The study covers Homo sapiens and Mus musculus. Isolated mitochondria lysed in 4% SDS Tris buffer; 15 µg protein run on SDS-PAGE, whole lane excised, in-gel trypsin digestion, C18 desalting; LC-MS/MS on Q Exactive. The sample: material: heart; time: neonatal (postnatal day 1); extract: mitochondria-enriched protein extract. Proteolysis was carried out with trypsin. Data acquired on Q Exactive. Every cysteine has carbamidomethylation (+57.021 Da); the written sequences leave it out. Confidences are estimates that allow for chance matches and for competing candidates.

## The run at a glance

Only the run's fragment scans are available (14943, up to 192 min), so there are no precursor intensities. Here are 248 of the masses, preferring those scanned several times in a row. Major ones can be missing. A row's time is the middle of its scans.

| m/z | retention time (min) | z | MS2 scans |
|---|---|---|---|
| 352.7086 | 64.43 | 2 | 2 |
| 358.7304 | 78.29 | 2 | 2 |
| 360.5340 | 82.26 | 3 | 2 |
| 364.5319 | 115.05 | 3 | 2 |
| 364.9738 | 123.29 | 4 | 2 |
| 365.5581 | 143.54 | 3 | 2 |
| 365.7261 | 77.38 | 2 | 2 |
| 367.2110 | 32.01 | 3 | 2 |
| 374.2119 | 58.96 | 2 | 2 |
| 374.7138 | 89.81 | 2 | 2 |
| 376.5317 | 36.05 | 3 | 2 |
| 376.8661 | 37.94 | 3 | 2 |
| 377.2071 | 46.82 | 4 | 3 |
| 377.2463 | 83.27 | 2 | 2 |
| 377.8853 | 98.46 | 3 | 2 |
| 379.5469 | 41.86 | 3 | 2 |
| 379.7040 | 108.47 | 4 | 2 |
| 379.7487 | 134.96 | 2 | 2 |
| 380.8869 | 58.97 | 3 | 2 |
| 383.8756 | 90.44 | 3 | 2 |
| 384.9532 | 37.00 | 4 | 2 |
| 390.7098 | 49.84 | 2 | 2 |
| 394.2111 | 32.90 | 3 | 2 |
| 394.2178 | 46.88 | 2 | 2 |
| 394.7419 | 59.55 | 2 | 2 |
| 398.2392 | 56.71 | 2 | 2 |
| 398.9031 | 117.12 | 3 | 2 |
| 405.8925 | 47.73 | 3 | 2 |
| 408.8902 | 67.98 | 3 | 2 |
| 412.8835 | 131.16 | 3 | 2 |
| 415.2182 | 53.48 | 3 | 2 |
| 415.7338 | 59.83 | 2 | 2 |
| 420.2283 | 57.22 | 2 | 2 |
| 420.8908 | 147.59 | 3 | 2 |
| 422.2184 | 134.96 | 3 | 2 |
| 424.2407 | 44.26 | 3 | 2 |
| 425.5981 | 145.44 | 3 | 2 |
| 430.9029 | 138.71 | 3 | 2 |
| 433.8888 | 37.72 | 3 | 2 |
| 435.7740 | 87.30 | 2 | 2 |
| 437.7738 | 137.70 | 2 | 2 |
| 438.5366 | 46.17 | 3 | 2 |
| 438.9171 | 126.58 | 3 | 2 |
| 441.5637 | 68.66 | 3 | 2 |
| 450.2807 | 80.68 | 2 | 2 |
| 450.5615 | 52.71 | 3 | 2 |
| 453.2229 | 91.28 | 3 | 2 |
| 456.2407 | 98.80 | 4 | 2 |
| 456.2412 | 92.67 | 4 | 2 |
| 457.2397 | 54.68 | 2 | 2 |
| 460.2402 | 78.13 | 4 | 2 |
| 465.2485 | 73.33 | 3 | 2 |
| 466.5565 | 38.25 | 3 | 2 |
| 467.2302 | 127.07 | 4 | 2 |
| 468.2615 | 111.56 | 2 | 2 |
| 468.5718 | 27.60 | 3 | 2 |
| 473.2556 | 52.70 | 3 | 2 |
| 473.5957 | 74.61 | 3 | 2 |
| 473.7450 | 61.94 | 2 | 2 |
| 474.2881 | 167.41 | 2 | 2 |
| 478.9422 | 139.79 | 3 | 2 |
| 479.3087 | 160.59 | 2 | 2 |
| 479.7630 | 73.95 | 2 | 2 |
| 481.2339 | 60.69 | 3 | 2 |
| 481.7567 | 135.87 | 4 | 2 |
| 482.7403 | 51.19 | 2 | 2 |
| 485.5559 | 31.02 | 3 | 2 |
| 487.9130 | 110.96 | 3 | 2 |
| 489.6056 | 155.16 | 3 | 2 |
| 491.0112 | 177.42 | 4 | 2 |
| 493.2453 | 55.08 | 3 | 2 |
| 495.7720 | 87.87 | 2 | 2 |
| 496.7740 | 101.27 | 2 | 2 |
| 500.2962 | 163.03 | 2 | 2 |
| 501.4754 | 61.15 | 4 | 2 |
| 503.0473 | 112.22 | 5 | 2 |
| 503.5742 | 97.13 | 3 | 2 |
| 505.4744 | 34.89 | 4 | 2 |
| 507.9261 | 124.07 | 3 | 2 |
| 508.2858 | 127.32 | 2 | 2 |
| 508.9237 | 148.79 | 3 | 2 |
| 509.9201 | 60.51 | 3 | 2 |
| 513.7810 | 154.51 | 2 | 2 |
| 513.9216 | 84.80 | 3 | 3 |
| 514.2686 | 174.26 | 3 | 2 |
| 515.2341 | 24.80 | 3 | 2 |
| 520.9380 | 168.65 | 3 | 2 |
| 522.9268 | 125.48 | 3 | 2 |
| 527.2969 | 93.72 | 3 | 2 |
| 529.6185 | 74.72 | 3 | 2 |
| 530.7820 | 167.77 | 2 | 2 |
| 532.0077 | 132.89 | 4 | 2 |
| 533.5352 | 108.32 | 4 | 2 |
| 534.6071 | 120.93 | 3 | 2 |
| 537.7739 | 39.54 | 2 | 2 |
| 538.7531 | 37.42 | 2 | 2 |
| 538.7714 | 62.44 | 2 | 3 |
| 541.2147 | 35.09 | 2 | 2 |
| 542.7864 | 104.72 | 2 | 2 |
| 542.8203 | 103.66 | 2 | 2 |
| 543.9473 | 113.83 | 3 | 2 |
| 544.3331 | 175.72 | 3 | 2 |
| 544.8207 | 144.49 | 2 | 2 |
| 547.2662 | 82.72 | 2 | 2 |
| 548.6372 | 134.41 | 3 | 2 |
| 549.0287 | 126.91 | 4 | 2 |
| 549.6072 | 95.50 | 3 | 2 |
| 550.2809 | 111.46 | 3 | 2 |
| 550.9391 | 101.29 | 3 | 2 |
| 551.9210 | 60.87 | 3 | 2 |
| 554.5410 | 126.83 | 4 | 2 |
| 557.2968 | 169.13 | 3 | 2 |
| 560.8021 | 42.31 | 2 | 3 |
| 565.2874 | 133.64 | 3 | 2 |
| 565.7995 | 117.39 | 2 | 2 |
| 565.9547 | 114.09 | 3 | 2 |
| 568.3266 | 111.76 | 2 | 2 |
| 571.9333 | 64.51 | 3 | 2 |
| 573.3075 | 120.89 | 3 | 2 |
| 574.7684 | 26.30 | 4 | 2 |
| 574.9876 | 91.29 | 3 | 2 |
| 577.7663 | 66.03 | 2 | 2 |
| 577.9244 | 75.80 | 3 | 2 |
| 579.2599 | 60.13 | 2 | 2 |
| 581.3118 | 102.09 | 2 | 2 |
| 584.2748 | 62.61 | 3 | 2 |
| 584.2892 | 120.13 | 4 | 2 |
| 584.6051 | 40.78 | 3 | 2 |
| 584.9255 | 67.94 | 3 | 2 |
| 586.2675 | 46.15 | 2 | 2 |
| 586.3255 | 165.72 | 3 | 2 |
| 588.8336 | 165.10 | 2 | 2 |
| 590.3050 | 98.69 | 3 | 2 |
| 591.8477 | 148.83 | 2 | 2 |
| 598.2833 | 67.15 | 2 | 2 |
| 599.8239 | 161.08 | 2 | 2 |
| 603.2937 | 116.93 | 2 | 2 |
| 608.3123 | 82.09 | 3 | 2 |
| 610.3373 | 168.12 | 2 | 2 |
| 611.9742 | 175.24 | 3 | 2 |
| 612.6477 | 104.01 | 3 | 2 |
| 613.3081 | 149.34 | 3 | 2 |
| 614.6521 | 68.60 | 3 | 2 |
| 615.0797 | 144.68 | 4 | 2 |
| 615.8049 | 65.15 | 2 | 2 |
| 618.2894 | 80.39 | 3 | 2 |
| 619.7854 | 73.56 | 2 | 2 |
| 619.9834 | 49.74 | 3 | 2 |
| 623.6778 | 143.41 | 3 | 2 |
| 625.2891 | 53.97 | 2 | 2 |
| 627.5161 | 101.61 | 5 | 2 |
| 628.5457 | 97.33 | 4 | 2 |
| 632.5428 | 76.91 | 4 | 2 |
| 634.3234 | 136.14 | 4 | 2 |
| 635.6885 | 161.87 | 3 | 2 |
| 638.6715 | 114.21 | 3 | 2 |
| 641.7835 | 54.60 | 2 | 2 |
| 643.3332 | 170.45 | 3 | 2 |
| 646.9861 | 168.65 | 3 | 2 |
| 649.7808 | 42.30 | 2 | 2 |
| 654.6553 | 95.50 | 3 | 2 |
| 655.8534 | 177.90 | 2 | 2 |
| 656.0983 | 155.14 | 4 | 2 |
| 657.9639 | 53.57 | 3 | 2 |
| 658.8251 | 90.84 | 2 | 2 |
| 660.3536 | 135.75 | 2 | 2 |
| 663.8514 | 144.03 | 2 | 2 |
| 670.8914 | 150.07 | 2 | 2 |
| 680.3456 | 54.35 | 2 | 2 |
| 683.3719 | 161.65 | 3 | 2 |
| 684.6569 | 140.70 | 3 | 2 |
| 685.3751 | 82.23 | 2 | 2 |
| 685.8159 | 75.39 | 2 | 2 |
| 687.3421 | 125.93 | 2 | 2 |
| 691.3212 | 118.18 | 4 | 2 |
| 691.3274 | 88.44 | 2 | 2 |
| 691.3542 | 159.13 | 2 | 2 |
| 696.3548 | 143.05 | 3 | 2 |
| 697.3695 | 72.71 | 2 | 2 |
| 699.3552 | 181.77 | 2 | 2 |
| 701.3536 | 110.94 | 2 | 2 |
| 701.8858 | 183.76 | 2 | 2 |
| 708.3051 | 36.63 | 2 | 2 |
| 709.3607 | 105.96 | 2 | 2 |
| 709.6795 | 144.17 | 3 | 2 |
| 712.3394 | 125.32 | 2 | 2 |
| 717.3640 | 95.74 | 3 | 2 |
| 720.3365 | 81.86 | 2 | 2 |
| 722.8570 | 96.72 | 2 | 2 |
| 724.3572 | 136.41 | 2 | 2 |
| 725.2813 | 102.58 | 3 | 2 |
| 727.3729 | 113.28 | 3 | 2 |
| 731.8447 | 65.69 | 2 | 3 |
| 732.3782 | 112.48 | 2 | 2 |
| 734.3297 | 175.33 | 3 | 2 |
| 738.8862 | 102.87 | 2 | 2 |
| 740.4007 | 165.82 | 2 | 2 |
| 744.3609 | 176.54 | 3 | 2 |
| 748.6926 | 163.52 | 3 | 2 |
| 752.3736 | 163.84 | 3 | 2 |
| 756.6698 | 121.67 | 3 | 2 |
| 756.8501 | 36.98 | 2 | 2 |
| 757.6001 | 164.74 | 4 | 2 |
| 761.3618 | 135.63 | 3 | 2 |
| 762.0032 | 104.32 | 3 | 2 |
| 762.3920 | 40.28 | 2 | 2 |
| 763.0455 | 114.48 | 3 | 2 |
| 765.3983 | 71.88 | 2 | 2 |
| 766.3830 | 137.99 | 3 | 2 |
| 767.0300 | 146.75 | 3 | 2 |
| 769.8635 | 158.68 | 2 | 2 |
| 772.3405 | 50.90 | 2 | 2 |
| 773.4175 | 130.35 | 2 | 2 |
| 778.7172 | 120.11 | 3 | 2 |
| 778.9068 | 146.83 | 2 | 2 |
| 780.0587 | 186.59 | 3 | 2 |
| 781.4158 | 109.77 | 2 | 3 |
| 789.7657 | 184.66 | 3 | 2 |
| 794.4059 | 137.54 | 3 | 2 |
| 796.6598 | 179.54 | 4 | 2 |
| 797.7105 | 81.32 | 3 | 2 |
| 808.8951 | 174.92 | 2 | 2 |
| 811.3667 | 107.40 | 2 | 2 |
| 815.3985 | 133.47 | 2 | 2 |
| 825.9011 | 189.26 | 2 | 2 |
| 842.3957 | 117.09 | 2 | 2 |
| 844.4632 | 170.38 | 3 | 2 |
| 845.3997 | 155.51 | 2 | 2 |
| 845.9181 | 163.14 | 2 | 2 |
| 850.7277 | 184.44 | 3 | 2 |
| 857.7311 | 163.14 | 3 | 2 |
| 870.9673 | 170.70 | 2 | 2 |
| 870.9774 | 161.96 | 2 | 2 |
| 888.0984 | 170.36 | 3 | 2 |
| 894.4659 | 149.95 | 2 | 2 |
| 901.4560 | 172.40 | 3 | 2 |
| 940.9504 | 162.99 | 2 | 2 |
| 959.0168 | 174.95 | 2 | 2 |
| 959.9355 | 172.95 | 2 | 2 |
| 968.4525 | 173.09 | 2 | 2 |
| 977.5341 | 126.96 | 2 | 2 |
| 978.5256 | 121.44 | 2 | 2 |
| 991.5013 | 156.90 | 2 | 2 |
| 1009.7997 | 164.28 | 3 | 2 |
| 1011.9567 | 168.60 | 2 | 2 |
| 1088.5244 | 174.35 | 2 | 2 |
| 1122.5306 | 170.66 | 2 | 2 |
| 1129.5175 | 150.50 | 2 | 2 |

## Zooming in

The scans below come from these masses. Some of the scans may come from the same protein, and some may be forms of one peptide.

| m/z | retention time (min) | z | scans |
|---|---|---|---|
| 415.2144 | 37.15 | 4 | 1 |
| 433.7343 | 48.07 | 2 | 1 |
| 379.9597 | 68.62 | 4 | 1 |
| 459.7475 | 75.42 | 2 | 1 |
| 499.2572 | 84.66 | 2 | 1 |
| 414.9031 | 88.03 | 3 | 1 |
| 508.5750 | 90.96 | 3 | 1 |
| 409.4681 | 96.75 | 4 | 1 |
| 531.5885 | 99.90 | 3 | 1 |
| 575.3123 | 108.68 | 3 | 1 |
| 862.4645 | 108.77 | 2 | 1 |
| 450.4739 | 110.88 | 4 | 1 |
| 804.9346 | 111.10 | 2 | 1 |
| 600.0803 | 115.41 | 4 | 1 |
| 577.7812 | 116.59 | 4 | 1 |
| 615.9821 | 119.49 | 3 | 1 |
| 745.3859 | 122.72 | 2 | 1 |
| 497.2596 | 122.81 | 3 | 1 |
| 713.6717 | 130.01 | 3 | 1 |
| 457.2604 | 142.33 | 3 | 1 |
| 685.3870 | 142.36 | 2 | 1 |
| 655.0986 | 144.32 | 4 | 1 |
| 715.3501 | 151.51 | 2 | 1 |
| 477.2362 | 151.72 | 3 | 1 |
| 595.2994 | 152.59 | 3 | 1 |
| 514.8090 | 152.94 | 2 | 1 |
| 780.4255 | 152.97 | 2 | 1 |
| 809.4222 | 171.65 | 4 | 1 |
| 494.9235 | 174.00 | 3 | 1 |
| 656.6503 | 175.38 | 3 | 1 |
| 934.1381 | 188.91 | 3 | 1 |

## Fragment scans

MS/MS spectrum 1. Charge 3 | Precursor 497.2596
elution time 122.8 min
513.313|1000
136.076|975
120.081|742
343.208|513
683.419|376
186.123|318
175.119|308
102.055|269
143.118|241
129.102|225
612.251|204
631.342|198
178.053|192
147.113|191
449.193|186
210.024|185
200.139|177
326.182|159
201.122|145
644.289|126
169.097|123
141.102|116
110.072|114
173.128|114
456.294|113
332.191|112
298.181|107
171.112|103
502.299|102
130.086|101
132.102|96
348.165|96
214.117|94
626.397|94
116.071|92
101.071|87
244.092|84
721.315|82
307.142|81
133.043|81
Assigned peaks: 175.119 is y1 | 343.208 is y3 | 456.294 is y4 | 513.313 is y5 | 626.397 is y6 | 683.419 is y7 | 201.122 is b2 | 644.289 is b6 | 326.182 is y3-NH3 | 173.128 is a2 | 141.102 is internal PA-CO | 143.118 is internal GI-CO | 169.097 is internal PA | 171.112 is internal GI | 244.092 is internal EN | 102.055 is E immonium | 136.076 is Y immonium
What it could be:
- VTAENEYGIGLPAR - 99%
Source protein: Titin (Ttn, A2ASS6)

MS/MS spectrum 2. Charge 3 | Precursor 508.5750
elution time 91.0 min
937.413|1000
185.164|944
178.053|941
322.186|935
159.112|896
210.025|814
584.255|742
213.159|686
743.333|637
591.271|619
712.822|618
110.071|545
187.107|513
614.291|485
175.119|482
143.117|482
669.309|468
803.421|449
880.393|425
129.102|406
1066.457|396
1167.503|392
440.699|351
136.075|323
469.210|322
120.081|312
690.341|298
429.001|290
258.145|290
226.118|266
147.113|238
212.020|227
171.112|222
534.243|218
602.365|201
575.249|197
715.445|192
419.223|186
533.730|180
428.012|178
Assigned peaks: 175.119 is y1 | 322.186 is y2 | 226.118 is y3++ | 614.291 is y4 | 743.333 is y5 | 880.393 is y6 | 440.699 is y6++ | 937.413 is y7 | 469.210 is y7++ | 1066.457 is y8 | 533.730 is y8++ | 1167.503 is y9 | 584.255 is y9++ | 669.309 is y11++ | 712.822 is y12++ | 187.107 is b2 | 575.249 is y9-H2O++ | 159.112 is a2 | 143.117 is internal GL-CO | 171.112 is internal GL | 258.145 is internal SGL | 110.071 is H immonium | 120.081 is F immonium | 136.075 is Y immonium
What it could be:
- VSGLTEGHEYEFR - 99%
Source protein: Titin (Ttn, A2ASS6)

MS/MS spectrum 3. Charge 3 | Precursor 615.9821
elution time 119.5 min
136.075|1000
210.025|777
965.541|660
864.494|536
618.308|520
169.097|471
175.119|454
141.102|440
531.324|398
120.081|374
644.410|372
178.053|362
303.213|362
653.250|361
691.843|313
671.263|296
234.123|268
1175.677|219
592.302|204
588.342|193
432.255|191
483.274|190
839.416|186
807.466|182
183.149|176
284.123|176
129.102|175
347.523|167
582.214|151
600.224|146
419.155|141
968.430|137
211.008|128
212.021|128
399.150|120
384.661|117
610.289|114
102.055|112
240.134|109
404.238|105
Assigned peaks: 175.119 is y1 | 303.213 is y2 | 432.255 is y3 | 531.324 is y4 | 644.410 is y5 | 807.466 is y6 | 404.238 is y6++ | 864.494 is y7 | 965.541 is y8 | 483.274 is y8++ | 1175.677 is y10 | 588.342 is y10++ | 592.302 is y17+++ | 169.097 is b2 | 240.134 is b3 | 671.263 is b8 | 653.250 is b8-H2O | 141.102 is a2 | 284.123 is internal PAD | 399.150 is internal PADD | 102.055 is E immonium | 136.075 is Y immonium
What it could be:
- APADDGGSPITGYLVEKR - 99%
Source protein: Titin (Ttn, A2ASS6)

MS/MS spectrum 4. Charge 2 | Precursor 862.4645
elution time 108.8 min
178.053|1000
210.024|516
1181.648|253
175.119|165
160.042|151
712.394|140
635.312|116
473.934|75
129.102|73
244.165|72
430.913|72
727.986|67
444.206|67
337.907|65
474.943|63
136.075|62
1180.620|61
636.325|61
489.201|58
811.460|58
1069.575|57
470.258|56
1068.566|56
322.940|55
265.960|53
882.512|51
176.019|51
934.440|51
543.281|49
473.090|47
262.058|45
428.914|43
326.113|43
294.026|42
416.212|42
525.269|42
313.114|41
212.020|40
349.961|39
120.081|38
Assigned peaks: 244.165 is y2 | 470.258 is y4 | 712.394 is y7 | 811.460 is y8 | 882.512 is y9 | 1068.566 is y11 | 1181.648 is y12 | 444.206 is b5 | 543.281 is b6 | 129.102 is y1-H2O | 313.114 is b4-H2O | 525.269 is b6-H2O | 416.212 is a5 | 1069.575 is y11 M+1
What it could be:
- AGSDLVLDAAVGGKPEPK - 90%
Source protein: Titin (Ttn, A2ASS6)

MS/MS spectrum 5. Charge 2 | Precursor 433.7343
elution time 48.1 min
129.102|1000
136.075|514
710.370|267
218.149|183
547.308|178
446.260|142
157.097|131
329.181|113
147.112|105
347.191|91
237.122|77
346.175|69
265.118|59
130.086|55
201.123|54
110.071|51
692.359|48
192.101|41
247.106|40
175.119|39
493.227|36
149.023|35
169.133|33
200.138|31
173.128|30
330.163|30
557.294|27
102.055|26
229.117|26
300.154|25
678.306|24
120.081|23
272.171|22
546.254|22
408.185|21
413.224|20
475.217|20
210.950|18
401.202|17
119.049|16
Assigned peaks: 147.112 is y1 | 218.149 is y2 | 347.191 is y3 | 446.260 is y4 | 547.308 is y5 | 710.370 is y6 | 157.097 is b2 | 130.086 is y1-NH3 | 200.138 is y2-H2O | 201.123 is y2-NH3 | 329.181 is y3-H2O | 330.163 is y3-NH3 | 692.359 is y6-H2O | 129.102 is a2 | 229.117 is internal VE | 237.122 is internal YT-CO | 247.106 is internal YT-H2O | 265.118 is internal YT | 300.154 is internal VEA | 401.202 is internal TVEA | 493.227 is internal YTVE | 102.055 is E immonium | 136.075 is Y immonium
What it could be:
- GVYTVEAK - 99%
Source protein: Titin (Ttn, A2ASS6)

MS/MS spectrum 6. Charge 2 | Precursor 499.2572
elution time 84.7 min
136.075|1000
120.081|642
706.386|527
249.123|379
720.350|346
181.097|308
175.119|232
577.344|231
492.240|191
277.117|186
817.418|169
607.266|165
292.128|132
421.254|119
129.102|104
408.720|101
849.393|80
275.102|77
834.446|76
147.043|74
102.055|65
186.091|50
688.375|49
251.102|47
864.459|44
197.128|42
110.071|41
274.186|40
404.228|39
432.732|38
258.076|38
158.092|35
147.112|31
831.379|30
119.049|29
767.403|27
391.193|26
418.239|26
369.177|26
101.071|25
Assigned peaks: 175.119 is y1 | 274.186 is y2 | 421.254 is y3 | 577.344 is y5 | 706.386 is y6 | 834.446 is y7 | 292.128 is b2 | 158.092 is y1-NH3 | 404.228 is y3-NH3 | 688.375 is y6-H2O | 817.418 is y7-NH3 | 408.720 is y7-H2O++ | 275.102 is b2-NH3 | 101.071 is Q immonium | 102.055 is E immonium | 120.081 is F immonium | 136.075 is Y immonium
What it could be:
- YQEGVFVR - 99%
Source protein: Titin (Ttn, A2ASS6)
Likely also present: FELDTSER/2 at m/z 498.73, with 277.117 is b2 | 391.193 is y3 | 492.240 is y4 | 607.266 is y5 | 720.350 is y6 | 849.393 is y7

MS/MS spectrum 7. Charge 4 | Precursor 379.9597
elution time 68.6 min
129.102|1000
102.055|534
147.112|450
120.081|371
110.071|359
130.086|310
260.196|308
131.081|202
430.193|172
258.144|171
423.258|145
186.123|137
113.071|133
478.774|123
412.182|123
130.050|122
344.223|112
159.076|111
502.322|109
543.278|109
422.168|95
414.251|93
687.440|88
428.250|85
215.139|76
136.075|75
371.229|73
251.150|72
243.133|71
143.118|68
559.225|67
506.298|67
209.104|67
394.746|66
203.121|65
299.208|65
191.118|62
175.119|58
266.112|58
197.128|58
Assigned peaks: 147.112 is y1 | 260.196 is y2 | 502.322 is y4 | 687.440 is y6 | 344.223 is y6++ | 394.746 is y7++ | 423.258 is y8++ | 430.193 is b4 | 543.278 is b5 | 129.102 is y1-H2O | 130.086 is y1-NH3 | 371.229 is y3-H2O | 414.251 is y8-H2O++ | 478.774 is y9-H2O++ | 412.182 is b4-H2O | 299.208 is internal GKL | 428.250 is internal GKEL | 102.055 is E immonium
What it could be:
- DGKELEGTGKLEIK - 99%
Source protein: Titin (Ttn, A2ASS6)

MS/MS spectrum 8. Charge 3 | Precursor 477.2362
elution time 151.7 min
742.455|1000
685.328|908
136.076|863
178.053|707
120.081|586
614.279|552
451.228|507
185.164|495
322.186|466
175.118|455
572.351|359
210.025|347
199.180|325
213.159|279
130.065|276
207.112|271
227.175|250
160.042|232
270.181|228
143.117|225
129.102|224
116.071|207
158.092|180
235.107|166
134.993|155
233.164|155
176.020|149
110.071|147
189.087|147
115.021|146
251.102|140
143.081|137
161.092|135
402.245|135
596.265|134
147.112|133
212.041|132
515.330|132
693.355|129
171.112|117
Assigned peaks: 175.118 is y1 | 322.186 is y2 | 451.228 is y3 | 685.328 is y5 | 189.087 is b2 | 158.092 is y1-NH3 | 614.279 is b7-H2O | 161.092 is a2 | 120.081 is F immonium | 136.076 is Y immonium
What it could be:
- STGLTDGIAYEFR - 90%
Source protein: Titin (Ttn, A2ASS6)

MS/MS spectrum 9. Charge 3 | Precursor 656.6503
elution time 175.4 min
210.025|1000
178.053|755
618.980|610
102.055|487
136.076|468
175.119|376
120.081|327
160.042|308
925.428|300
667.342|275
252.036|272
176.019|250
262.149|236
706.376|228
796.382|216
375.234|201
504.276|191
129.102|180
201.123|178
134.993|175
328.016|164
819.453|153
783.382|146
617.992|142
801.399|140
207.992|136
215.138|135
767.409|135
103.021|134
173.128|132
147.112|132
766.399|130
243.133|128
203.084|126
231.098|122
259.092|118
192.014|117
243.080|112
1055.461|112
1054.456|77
Assigned peaks: 175.119 is y1 | 262.149 is y2 | 375.234 is y3 | 504.276 is y4 | 667.342 is y5 | 796.382 is y6 | 925.428 is y7 | 1054.456 is y8 | 801.399 is b7 | 783.382 is b7-H2O | 102.055 is E immonium | 136.076 is Y immonium
What it could be:
- QVTEITEIEEEYEISR - 99%
Source protein: Titin (Ttn, A2ASS6)

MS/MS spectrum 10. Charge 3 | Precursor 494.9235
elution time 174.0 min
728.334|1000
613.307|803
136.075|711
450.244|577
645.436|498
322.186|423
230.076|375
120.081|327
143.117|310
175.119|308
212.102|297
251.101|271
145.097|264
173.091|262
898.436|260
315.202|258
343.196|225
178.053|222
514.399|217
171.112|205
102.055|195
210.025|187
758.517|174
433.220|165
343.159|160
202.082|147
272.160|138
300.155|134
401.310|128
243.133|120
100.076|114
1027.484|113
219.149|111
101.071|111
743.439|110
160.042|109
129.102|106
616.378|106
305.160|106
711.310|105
Assigned peaks: 175.119 is y1 | 322.186 is y2 | 450.244 is y3 | 613.307 is y4 | 728.334 is y5 | 898.436 is y7 | 1027.484 is y8 | 173.091 is b2 | 343.196 is b4 | 305.160 is y2-NH3 | 433.220 is y3-NH3 | 711.310 is y5-NH3 | 212.102 is b3-H2O | 145.097 is a2 | 315.202 is a4 | 143.117 is internal GL-CO | 171.112 is internal GL | 243.133 is internal IE | 272.160 is internal TGL | 300.155 is internal IEG | 101.071 is Q immonium | 102.055 is E immonium | 120.081 is F immonium | 136.075 is Y immonium
What it could be:
- ATGLIEGLDYQFR - 99%
Source protein: Titin (Ttn, A2ASS6)

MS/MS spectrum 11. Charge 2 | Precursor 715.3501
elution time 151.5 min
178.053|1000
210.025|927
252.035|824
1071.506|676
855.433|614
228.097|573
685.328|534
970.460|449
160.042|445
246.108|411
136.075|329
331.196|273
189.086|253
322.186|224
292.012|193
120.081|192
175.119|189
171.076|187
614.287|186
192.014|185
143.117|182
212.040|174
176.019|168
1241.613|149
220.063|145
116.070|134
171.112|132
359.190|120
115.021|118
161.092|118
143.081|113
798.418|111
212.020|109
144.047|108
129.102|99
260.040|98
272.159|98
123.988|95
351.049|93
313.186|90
Same neutral mass as scan 8, at another charge and at about the same time. Recurring here: that scan's b2, y1, y2 and y5.
Assigned peaks: 175.119 is y1 | 322.186 is y2 | 614.287 is y4 | 685.328 is y5 | 798.418 is y6 | 855.433 is y7 | 970.460 is y8 | 1071.506 is y9 | 1241.613 is y11 | 189.086 is b2 | 246.108 is b3 | 359.190 is b4 | 171.076 is b2-H2O | 228.097 is b3-H2O | 161.092 is a2 | 331.196 is a4 | 143.117 is internal GL-CO | 171.112 is internal GL | 272.159 is internal TGL | 120.081 is F immonium | 136.075 is Y immonium
What it could be:
- STGLTDGIAYEFR - 99%
Source protein: Titin (Ttn, A2ASS6)

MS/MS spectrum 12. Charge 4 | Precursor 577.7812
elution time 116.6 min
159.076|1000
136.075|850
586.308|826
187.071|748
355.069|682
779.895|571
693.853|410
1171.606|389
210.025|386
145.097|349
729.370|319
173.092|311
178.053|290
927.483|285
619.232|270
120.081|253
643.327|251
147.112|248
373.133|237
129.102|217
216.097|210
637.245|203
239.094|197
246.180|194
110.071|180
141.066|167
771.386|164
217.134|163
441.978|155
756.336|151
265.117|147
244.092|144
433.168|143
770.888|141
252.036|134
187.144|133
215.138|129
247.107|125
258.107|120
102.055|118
Assigned peaks: 147.112 is y1 | 246.180 is y2 | 927.483 is y8 | 1171.606 is y10 | 586.308 is y10++ | 643.327 is y11++ | 693.853 is y12++ | 729.370 is y13++ | 779.895 is y14++ | 187.071 is b2 | 244.092 is b3 | 373.133 is b4 | 637.245 is b6 | 129.102 is y1-H2O | 770.888 is y14-H2O++ | 771.386 is y14-NH3++ | 619.232 is b6-H2O | 159.076 is a2 | 216.097 is a3 | 145.097 is internal TA-CO | 173.092 is internal TA | 187.144 is internal TI-CO | 215.138 is internal TI | 247.107 is internal YT-H2O | 258.107 is internal AGE | 265.117 is internal YT | 102.055 is E immonium | 110.071 is H immonium | 120.081 is F immonium | 136.075 is Y immonium
What it could be:
- DAGEYTITATNPFGTKEEHVK - 99%
Source protein: Titin (Ttn, A2ASS6)

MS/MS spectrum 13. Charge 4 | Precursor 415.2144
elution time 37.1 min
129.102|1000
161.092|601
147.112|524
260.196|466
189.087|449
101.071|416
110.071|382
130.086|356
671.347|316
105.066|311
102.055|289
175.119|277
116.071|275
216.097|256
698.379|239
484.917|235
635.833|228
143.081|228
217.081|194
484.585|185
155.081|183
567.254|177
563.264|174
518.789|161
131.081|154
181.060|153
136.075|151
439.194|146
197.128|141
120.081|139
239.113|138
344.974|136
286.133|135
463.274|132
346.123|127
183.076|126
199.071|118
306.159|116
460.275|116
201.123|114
Assigned peaks: 147.112 is y1 | 260.196 is y2 | 460.275 is y4 | 698.379 is y6 | 463.274 is y8++ | 635.833 is y11++ | 671.347 is y12++ | 189.087 is b2 | 129.102 is y1-H2O | 130.086 is y1-NH3 | 518.789 is y9-H2O++ | 161.092 is a2 | 346.123 is internal SEE | 439.194 is internal THAE | 101.071 is Q immonium | 102.055 is E immonium | 110.071 is H immonium
What it could be:
- TSQASEEVKTHAEIK - 99%
Source protein: Titin (Ttn, A2ASS6)

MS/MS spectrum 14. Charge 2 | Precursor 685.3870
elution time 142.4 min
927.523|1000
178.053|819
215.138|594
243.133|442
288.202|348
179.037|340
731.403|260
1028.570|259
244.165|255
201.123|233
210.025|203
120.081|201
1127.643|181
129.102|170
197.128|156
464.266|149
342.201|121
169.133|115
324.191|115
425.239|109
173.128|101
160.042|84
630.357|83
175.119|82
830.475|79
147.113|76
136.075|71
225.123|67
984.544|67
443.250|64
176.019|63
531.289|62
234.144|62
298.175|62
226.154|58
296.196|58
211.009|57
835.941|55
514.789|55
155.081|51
Assigned peaks: 175.119 is y1 | 288.202 is y2 | 531.289 is y4 | 630.357 is y5 | 731.403 is y6 | 830.475 is y7 | 927.523 is y8 | 464.266 is y8++ | 1028.570 is y9 | 514.789 is y9++ | 1127.643 is y10 | 243.133 is b2 | 342.201 is b3 | 443.250 is b4 | 225.123 is b2-H2O | 324.191 is b3-H2O | 425.239 is b4-H2O | 215.138 is a2 | 169.133 is internal PV-CO | 173.128 is internal VT-CO | 197.128 is internal PV | 201.123 is internal VT | 298.175 is internal VTP
What it could be:
- EIVTPVTVQDLR - 99%
Source protein: Titin (Ttn, A2ASS6)

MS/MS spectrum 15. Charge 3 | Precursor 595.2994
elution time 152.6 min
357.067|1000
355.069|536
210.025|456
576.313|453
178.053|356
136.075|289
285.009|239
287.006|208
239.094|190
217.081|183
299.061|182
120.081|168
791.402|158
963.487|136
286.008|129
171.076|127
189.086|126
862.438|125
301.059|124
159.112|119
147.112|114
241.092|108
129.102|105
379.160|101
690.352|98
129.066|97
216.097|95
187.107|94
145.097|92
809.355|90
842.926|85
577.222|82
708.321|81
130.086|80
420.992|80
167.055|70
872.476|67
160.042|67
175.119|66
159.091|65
Assigned peaks: 147.112 is y1 | 576.313 is y6 | 690.352 is y7 | 791.402 is y8 | 862.438 is y9 | 963.487 is y10 | 217.081 is b2 | 708.321 is b7 | 129.102 is y1-H2O | 130.086 is y1-NH3 | 577.222 is b6-H2O | 189.086 is a2 | 216.097 is internal SGA | 379.160 is internal SGAY | 120.081 is F immonium | 136.075 is Y immonium
What it could be:
- TDSGAYILTATNPGGFAK - 90%
Source protein: Titin (Ttn, A2ASS6)

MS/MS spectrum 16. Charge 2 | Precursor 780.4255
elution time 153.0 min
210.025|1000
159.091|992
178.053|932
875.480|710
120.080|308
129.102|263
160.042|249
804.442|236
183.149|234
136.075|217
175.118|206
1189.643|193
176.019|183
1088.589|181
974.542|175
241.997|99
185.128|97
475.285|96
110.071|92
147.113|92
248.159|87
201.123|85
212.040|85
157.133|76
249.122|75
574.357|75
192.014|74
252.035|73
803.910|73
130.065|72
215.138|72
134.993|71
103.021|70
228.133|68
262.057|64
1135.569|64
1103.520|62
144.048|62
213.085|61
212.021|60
Assigned peaks: 147.113 is y1 | 248.159 is y2 | 475.285 is y4 | 574.357 is y5 | 804.442 is y7 | 875.480 is y8 | 974.542 is y9 | 1088.589 is y10 | 1189.643 is y11 | 185.128 is b2 | 129.102 is y1-H2O | 157.133 is a2 | 159.091 is W immonium
What it could be:
- LAWTNVATEVQVTK - 99%
Source protein: Titin (Ttn, A2ASS6)

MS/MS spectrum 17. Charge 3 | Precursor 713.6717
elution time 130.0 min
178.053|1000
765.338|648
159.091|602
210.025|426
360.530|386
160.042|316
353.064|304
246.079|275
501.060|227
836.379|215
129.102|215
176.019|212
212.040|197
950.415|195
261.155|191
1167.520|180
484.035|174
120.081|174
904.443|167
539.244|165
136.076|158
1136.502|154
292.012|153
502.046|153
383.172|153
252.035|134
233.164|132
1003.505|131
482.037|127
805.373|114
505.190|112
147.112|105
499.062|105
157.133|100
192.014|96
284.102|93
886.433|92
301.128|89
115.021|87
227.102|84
Assigned peaks: 147.112 is y1 | 261.155 is y3 | 539.244 is y5 | 765.338 is y7 | 383.172 is y7++ | 836.379 is y8 | 950.415 is y9 | 1136.502 is y10 | 805.373 is b7 | 904.443 is b8 | 1003.505 is b9 | 129.102 is y1-H2O | 886.433 is b8-H2O | 505.190 is internal PEYD | 136.076 is Y immonium | 159.091 is W immonium
What it could be:
- VSKEEMTVVWNAPEYDGGK - 99%
Source protein: Titin (Ttn, A2ASS6)

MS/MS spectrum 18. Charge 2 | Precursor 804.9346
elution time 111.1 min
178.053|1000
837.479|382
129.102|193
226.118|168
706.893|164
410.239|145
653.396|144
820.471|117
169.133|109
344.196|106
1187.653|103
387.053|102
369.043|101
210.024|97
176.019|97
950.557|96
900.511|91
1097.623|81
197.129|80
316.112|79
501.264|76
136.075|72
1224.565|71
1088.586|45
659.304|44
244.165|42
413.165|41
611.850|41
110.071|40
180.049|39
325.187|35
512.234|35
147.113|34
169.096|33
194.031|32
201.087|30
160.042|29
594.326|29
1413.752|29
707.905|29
Assigned peaks: 147.113 is y1 | 244.165 is y2 | 653.396 is y6 | 837.479 is y8 | 950.557 is y9 | 1097.623 is y10 | 201.087 is b2 | 316.112 is b3 | 413.165 is b4 | 512.234 is b5 | 659.304 is b6 | 129.102 is y1-H2O | 410.239 is y8-H2O++ | 344.196 is internal PVF | 594.326 is internal PSPPSK
What it could be:
- AEDPVFLPSPPSKPK - 99%
Source protein: Titin (Ttn, A2ASS6)

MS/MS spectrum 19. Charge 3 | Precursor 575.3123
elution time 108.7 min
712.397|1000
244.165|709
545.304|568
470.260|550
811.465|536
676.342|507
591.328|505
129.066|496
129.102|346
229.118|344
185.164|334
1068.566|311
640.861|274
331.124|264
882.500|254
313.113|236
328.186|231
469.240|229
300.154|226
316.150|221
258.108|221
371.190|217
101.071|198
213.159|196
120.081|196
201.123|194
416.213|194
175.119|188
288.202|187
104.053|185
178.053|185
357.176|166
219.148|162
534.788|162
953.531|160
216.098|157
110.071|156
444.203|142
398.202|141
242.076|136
Same neutral mass as scan 4, at another charge and at about the same time. Recurring here: that scan's b5, y2, y4, y7, y8, y9 and y11.
Assigned peaks: 244.165 is y2 | 470.260 is y4 | 712.397 is y7 | 811.465 is y8 | 882.500 is y9 | 953.531 is y10 | 1068.566 is y11 | 534.788 is y11++ | 591.328 is y12++ | 640.861 is y13++ | 129.066 is b2 | 216.098 is b3 | 331.124 is b4 | 444.203 is b5 | 129.102 is y1-H2O | 313.113 is b4-H2O | 101.071 is a2 | 416.213 is a5 | 185.164 is internal LV-CO | 201.123 is internal DL-CO | 213.159 is internal LV | 229.118 is internal DL | 258.108 is internal DAA | 300.154 is internal LDA | 316.150 is internal SDL | 328.186 is internal DLV | 357.176 is internal DAAV | 371.190 is internal LDAA
What it could be:
- AGSDLVLDAAVGGKPEPK - 99%
Source protein: Titin (Ttn, A2ASS6)

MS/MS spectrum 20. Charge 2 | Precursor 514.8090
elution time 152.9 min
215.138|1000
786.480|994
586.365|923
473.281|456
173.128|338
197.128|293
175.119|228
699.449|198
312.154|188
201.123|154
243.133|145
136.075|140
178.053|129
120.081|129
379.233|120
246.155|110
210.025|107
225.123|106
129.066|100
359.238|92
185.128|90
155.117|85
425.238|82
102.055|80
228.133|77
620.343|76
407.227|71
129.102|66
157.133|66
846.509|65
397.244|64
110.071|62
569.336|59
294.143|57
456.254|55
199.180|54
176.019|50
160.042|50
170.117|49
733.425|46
Assigned peaks: 175.119 is y1 | 246.155 is y2 | 359.238 is y3 | 473.281 is y4 | 586.365 is y5 | 699.449 is y6 | 786.480 is y7 | 243.133 is b2 | 456.254 is y4-NH3 | 569.336 is y5-NH3 | 225.123 is b2-H2O | 312.154 is b3-H2O | 425.238 is b4-H2O | 102.055 is a1 | 215.138 is a2 | 157.133 is internal IA-CO | 173.128 is internal IS-CO | 185.128 is internal IA | 201.123 is internal IS | 228.133 is internal LN
What it could be:
- EISILNIAR - 99%
Source protein: Titin (Ttn, A2ASS6)

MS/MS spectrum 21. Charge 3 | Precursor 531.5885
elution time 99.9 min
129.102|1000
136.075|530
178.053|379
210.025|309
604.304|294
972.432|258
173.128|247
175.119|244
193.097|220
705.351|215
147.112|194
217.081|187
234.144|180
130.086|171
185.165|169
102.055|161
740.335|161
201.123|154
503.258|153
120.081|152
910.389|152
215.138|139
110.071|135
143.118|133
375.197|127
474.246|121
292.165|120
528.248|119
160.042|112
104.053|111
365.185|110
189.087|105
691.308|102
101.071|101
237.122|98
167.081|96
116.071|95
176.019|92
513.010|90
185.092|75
Assigned peaks: 147.112 is y1 | 234.144 is y2 | 365.185 is y3 | 528.248 is y4 | 972.432 is y8 | 740.335 is y12++ | 201.123 is b2 | 129.102 is y1-H2O | 130.086 is y1-NH3 | 173.128 is a2 | 102.055 is E immonium | 104.053 is M immonium | 136.075 is Y immonium
What it could be:
- LSEYKSELDYMSK - 99%
Source protein: Titin (Ttn, A2ASS6)

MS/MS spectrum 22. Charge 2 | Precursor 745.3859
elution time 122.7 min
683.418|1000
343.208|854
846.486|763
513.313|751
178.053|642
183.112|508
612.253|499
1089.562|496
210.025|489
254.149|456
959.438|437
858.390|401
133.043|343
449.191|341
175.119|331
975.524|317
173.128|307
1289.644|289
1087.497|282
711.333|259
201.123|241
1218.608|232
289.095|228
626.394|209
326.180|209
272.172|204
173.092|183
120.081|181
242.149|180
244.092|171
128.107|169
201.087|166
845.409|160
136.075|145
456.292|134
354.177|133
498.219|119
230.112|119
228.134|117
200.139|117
Same neutral mass as scan 1, at another charge and at about the same time. Recurring here: scan 1's b2, y1, y3, y4, y5, y6 and y7.
Assigned peaks: 175.119 is y1 | 343.208 is y3 | 456.292 is y4 | 513.313 is y5 | 626.394 is y6 | 683.418 is y7 | 846.486 is y8 | 975.524 is y9 | 1089.562 is y10 | 1218.608 is y11 | 1289.644 is y12 | 201.123 is b2 | 326.180 is y3-NH3 | 183.112 is b2-H2O | 254.149 is b3-H2O | 498.219 is b5-NH3 | 959.438 is b9-H2O | 173.128 is a2 | 173.092 is internal TA | 201.087 is internal AE | 228.134 is internal GIG | 244.092 is internal EN | 136.075 is Y immonium
What it could be:
- VTAENEYGIGLPAR - 99%
Source protein: Titin (Ttn, A2ASS6)

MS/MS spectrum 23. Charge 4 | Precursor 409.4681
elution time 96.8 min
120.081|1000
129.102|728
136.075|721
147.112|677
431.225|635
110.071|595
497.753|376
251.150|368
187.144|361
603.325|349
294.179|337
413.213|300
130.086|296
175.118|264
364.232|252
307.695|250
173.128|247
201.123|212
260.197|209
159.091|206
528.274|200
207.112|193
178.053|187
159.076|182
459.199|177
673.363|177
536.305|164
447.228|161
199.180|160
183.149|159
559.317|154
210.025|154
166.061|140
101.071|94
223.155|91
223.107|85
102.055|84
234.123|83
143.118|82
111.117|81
Assigned peaks: 147.112 is y1 | 294.179 is y2 | 536.305 is y4 | 673.363 is y5 | 447.228 is y7++ | 497.753 is y8++ | 431.225 is b5 | 528.274 is b6 | 129.102 is y1-H2O | 130.086 is y1-NH3 | 413.213 is b5-H2O | 207.112 is b5-H2O++ | 159.076 is internal TG | 223.155 is internal HL-CO | 251.150 is internal HL | 459.199 is internal TGYH | 102.055 is E immonium | 110.071 is H immonium | 120.081 is F immonium | 136.075 is Y immonium
What it could be:
- KTGGSPITGYHLEFK - 50%
- KTGGSPITGYHIEFK - 50%
These differ only by I and L, which have the same mass.
Source protein: Titin (Ttn, A2ASS6)

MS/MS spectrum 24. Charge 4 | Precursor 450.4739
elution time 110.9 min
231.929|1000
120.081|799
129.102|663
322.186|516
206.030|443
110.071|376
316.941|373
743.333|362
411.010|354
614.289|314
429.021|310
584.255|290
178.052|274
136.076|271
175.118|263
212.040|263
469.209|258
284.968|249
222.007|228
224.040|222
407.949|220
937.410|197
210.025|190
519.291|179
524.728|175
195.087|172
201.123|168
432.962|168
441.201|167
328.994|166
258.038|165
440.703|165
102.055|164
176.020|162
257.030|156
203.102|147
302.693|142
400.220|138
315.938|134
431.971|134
Compared with scan 2, this peptide measures about 275.16 Da heavier. The peaks in common include that scan's y1, y2, y4, y5, y6++, y7, y7++ and y9++.
Assigned peaks: 175.118 is y1 | 322.186 is y2 | 614.289 is y4 | 743.333 is y5 | 440.703 is y6++ | 937.410 is y7 | 469.209 is y7++ | 584.255 is y9++ | 519.291 is b5 | 524.728 is y8-H2O++ | 102.055 is E immonium | 110.071 is H immonium | 120.081 is F immonium | 136.076 is Y immonium | 441.201 is y6++ M+1
What it could be:
- FKVSGLTEGHEYEFR - 99%
Source protein: Titin (Ttn, A2ASS6)

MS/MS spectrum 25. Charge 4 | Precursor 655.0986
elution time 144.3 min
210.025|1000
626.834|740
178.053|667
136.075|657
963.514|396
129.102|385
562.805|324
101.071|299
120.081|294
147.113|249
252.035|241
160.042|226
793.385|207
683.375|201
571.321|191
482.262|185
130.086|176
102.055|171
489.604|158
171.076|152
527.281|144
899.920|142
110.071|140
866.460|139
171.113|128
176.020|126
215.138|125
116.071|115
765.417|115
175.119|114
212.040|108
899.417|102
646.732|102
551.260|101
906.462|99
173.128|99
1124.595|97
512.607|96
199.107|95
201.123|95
Assigned peaks: 147.113 is y1 | 765.417 is y7 | 866.460 is y8 | 963.514 is y9 | 482.262 is y9++ | 527.281 is b10++ | 1124.595 is b11 | 562.805 is b11++ | 626.834 is b12++ | 683.375 is b13++ | 489.604 is b14+++ | 129.102 is y1-H2O | 130.086 is y1-NH3 | 120.081 is b3-H2O++ | 101.071 is a2
What it could be:
- AGKDIRPSDIAQITSTPTSSMLTVK - 90%
Source protein: Titin (Ttn, A2ASS6)

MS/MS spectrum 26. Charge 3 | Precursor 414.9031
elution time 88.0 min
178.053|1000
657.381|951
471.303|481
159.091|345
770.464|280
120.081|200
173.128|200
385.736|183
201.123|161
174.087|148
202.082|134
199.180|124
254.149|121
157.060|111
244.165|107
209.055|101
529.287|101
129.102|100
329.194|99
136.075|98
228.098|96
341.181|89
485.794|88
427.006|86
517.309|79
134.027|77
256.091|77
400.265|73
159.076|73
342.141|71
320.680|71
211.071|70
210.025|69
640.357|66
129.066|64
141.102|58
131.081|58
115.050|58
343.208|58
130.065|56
Assigned peaks: 244.165 is y2 | 400.265 is y3 | 471.303 is y4 | 657.381 is y5 | 329.194 is y5++ | 770.464 is y6 | 385.736 is y6++ | 485.794 is y8++ | 202.082 is b2 | 129.102 is y1-H2O | 640.357 is y5-NH3 | 320.680 is y5-NH3++ | 256.091 is b3-NH3 | 342.141 is b4-H2O | 174.087 is a2 | 131.081 is internal SA-CO | 159.076 is internal SA | 173.128 is internal SL-CO | 201.123 is internal SL | 159.091 is W immonium
What it could be:
- NSASLIWARPK - 99%
Source protein: Titin (Ttn, A2ASS6)

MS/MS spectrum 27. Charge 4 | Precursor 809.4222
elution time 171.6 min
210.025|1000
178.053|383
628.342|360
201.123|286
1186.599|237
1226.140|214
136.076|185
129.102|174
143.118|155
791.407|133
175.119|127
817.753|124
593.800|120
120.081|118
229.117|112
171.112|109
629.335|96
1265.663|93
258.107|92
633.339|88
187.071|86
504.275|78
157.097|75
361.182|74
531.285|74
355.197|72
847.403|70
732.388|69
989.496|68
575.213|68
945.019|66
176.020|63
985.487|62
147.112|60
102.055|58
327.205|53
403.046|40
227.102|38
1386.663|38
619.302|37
Assigned peaks: 175.119 is y1 | 504.275 is y4 | 619.302 is y5 | 732.388 is y6 | 847.403 is y7 | 1186.599 is y10 | 593.800 is y10++ | 1386.663 is y12 | 1226.140 is y22++ | 817.753 is y22+++ | 157.097 is b2 | 327.205 is b4 | 129.102 is a2 | 258.107 is internal GEA | 355.197 is internal KPE | 102.055 is E immonium
What it could be:
- VGLGEAASVPGTVKPEDKLEAPELDLDSELR - 90%
Source protein: Titin (Ttn, A2ASS6)

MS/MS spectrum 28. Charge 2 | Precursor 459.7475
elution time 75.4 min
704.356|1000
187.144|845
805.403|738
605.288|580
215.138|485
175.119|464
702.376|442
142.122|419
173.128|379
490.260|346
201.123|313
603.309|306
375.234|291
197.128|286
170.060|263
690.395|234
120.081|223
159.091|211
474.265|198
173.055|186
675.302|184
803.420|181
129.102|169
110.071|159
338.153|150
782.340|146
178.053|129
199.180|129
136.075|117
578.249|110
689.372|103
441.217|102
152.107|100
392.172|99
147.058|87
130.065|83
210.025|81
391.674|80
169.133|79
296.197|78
Assigned peaks: 175.119 is y1 | 375.234 is y3 | 490.260 is y4 | 605.288 is y5 | 704.356 is y6 | 805.403 is y7 | 215.138 is b2 | 197.128 is b2-H2O | 296.197 is b3-H2O | 187.144 is a2 | 173.128 is internal TV-CO | 201.123 is internal TV
What it could be:
- ITVDDVTR - 99%
Source protein: Titin (Ttn, A2ASS6)

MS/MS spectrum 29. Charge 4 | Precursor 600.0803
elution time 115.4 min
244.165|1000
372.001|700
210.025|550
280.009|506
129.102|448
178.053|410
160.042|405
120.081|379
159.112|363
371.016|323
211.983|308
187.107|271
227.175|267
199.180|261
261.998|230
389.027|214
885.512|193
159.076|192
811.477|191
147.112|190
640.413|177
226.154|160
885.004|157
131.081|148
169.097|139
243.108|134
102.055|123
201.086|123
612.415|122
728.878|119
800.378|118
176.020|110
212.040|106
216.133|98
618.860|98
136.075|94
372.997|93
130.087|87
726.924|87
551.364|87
Assigned peaks: 147.112 is y1 | 244.165 is y2 | 618.860 is y11++ | 811.477 is y15++ | 885.004 is y16++ | 187.107 is b2 | 129.102 is y1-H2O | 130.087 is y1-NH3 | 226.154 is y2-H2O | 169.097 is b2-H2O | 159.112 is a2 | 102.055 is E immonium | 120.081 is F immonium | 885.512 is y16++ M+1
What it could be:
- VSAENQFGISKPLKSEEPVIPK - 90%
Source protein: Titin (Ttn, A2ASS6)

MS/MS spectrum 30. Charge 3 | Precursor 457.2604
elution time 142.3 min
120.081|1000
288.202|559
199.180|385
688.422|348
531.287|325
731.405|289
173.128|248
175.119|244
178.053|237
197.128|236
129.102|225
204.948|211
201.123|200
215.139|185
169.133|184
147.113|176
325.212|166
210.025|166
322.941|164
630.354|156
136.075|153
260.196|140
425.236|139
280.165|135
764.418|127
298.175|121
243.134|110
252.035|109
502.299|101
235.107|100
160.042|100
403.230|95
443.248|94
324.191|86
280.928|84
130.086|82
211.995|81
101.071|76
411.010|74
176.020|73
The same neutral mass as scan 14, at another charge and at about the same time. Recurring here: scan 14's b2, b4, y1, y2, y4, y5 and y6.
Assigned peaks: 175.119 is y1 | 288.202 is y2 | 403.230 is y3 | 531.287 is y4 | 630.354 is y5 | 731.405 is y6 | 243.134 is b2 | 443.248 is b4 | 324.191 is b3-H2O | 425.236 is b4-H2O | 215.139 is a2 | 280.165 is internal VTP-H2O | 298.175 is internal VTP | 101.071 is Q immonium
What it could be:
- EIVTPVTVQDLR - 99%
Source protein: Titin (Ttn, A2ASS6)

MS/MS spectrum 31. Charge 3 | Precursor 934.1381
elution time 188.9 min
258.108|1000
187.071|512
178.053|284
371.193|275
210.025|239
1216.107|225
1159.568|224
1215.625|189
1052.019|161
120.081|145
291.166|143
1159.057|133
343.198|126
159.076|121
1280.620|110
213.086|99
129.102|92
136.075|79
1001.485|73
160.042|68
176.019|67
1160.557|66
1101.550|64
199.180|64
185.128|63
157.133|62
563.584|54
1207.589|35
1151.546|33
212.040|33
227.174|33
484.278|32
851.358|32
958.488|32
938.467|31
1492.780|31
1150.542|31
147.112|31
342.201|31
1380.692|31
Assigned peaks: 147.112 is y1 | 291.166 is y3 | 938.467 is y8 | 1280.620 is y11 | 1492.780 is y13 | 1001.485 is y18++ | 1052.019 is y19++ | 1101.550 is y20++ | 1159.057 is y21++ | 187.071 is b2 | 258.108 is b3 | 371.193 is b4 | 484.278 is b5 | 129.102 is y1-H2O | 1150.542 is y21-NH3++ | 159.076 is a2 | 343.198 is a4 | 157.133 is internal AI-CO | 185.128 is internal AI | 199.180 is internal II-CO | 227.174 is internal II | 342.201 is internal IID | 120.081 is F immonium | 136.075 is Y immonium | 1159.568 is y21++ M+1
What it could be:
- DAAIIDVTSSFTSLVLDNVNRYDSGK - 90%
Source protein: Titin (Ttn, A2ASS6)

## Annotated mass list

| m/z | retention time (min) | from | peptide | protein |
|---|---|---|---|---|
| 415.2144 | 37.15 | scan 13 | TSQASEEVKTHAEIK | Ttn |
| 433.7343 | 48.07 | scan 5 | GVYTVEAK | Ttn |
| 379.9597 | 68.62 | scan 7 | DGKELEGTGKLEIK | Ttn |
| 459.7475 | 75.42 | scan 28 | ITVDDVTR | Ttn |
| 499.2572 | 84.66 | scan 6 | YQEGVFVR | Ttn |
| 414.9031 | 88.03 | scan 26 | NSASLIWARPK | Ttn |
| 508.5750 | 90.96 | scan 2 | VSGLTEGHEYEFR | Ttn |
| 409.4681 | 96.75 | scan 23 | KTGGSPITGYHLEFK (I or L uncertain) | Ttn |
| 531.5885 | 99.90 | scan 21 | LSEYKSELDYMSK | Ttn |
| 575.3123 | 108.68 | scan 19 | AGSDLVLDAAVGGKPEPK | Ttn |
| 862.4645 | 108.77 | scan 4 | AGSDLVLDAAVGGKPEPK | Ttn |
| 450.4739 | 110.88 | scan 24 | FKVSGLTEGHEYEFR | Ttn |
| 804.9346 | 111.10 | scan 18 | AEDPVFLPSPPSKPK | Ttn |
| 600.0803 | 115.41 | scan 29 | VSAENQFGISKPLKSEEPVIPK | Ttn |
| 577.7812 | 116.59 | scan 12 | DAGEYTITATNPFGTKEEHVK | Ttn |
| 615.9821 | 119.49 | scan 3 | APADDGGSPITGYLVEKR | Ttn |
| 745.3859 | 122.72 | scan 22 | VTAENEYGIGLPAR | Ttn |
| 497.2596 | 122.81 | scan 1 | VTAENEYGIGLPAR | Ttn |
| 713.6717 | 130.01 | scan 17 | VSKEEMTVVWNAPEYDGGK | Ttn |
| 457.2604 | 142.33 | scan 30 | EIVTPVTVQDLR | Ttn |
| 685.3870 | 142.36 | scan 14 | EIVTPVTVQDLR | Ttn |
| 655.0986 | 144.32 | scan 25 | AGKDIRPSDIAQITSTPTSSMLTVK | Ttn |
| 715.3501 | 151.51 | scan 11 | STGLTDGIAYEFR | Ttn |
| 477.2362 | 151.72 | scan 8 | STGLTDGIAYEFR | Ttn |
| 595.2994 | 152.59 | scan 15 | TDSGAYILTATNPGGFAK | Ttn |
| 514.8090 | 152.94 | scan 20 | EISILNIAR | Ttn |
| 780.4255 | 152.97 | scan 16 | LAWTNVATEVQVTK | Ttn |
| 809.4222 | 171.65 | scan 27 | VGLGEAASVPGTVKPEDKLEAPELDLDSELR | Ttn |
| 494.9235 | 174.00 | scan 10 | ATGLIEGLDYQFR | Ttn |
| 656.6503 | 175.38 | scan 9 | QVTEITEIEEEYEISR | Ttn |
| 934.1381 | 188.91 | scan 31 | DAAIIDVTSSFTSLVLDNVNRYDSGK | Ttn |

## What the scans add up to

- Scans 1, 2, 3, 4, 5, 6, 7, 8, 9, 10, 11, 12, 13, 14, 15, 16, 17, 18, 19, 20, 21, 22, 23, 24, 25, 26, 27, 28, 29, 30 and 31: 27 peptides of Titin (Ttn, A2ASS6). These scans cover residues 20196-20214, 20993-21003, 21299-21316, 21990-22004, 22205-22229, 22235-22255, 23109-23121, 23287-23300, 23316-23333, 23389-23402, 23503-23517, 24774-24799, 24896-24909, 24926-24933, 25790-25820, 27866-27880, 29607-29619, 29816-29823, 30850-30867, 31511-31522, 31931-31938, 32091-32112, 33084-33092, 34004-34016, 34029-34044 and 34817-34831 of its 35213 residues.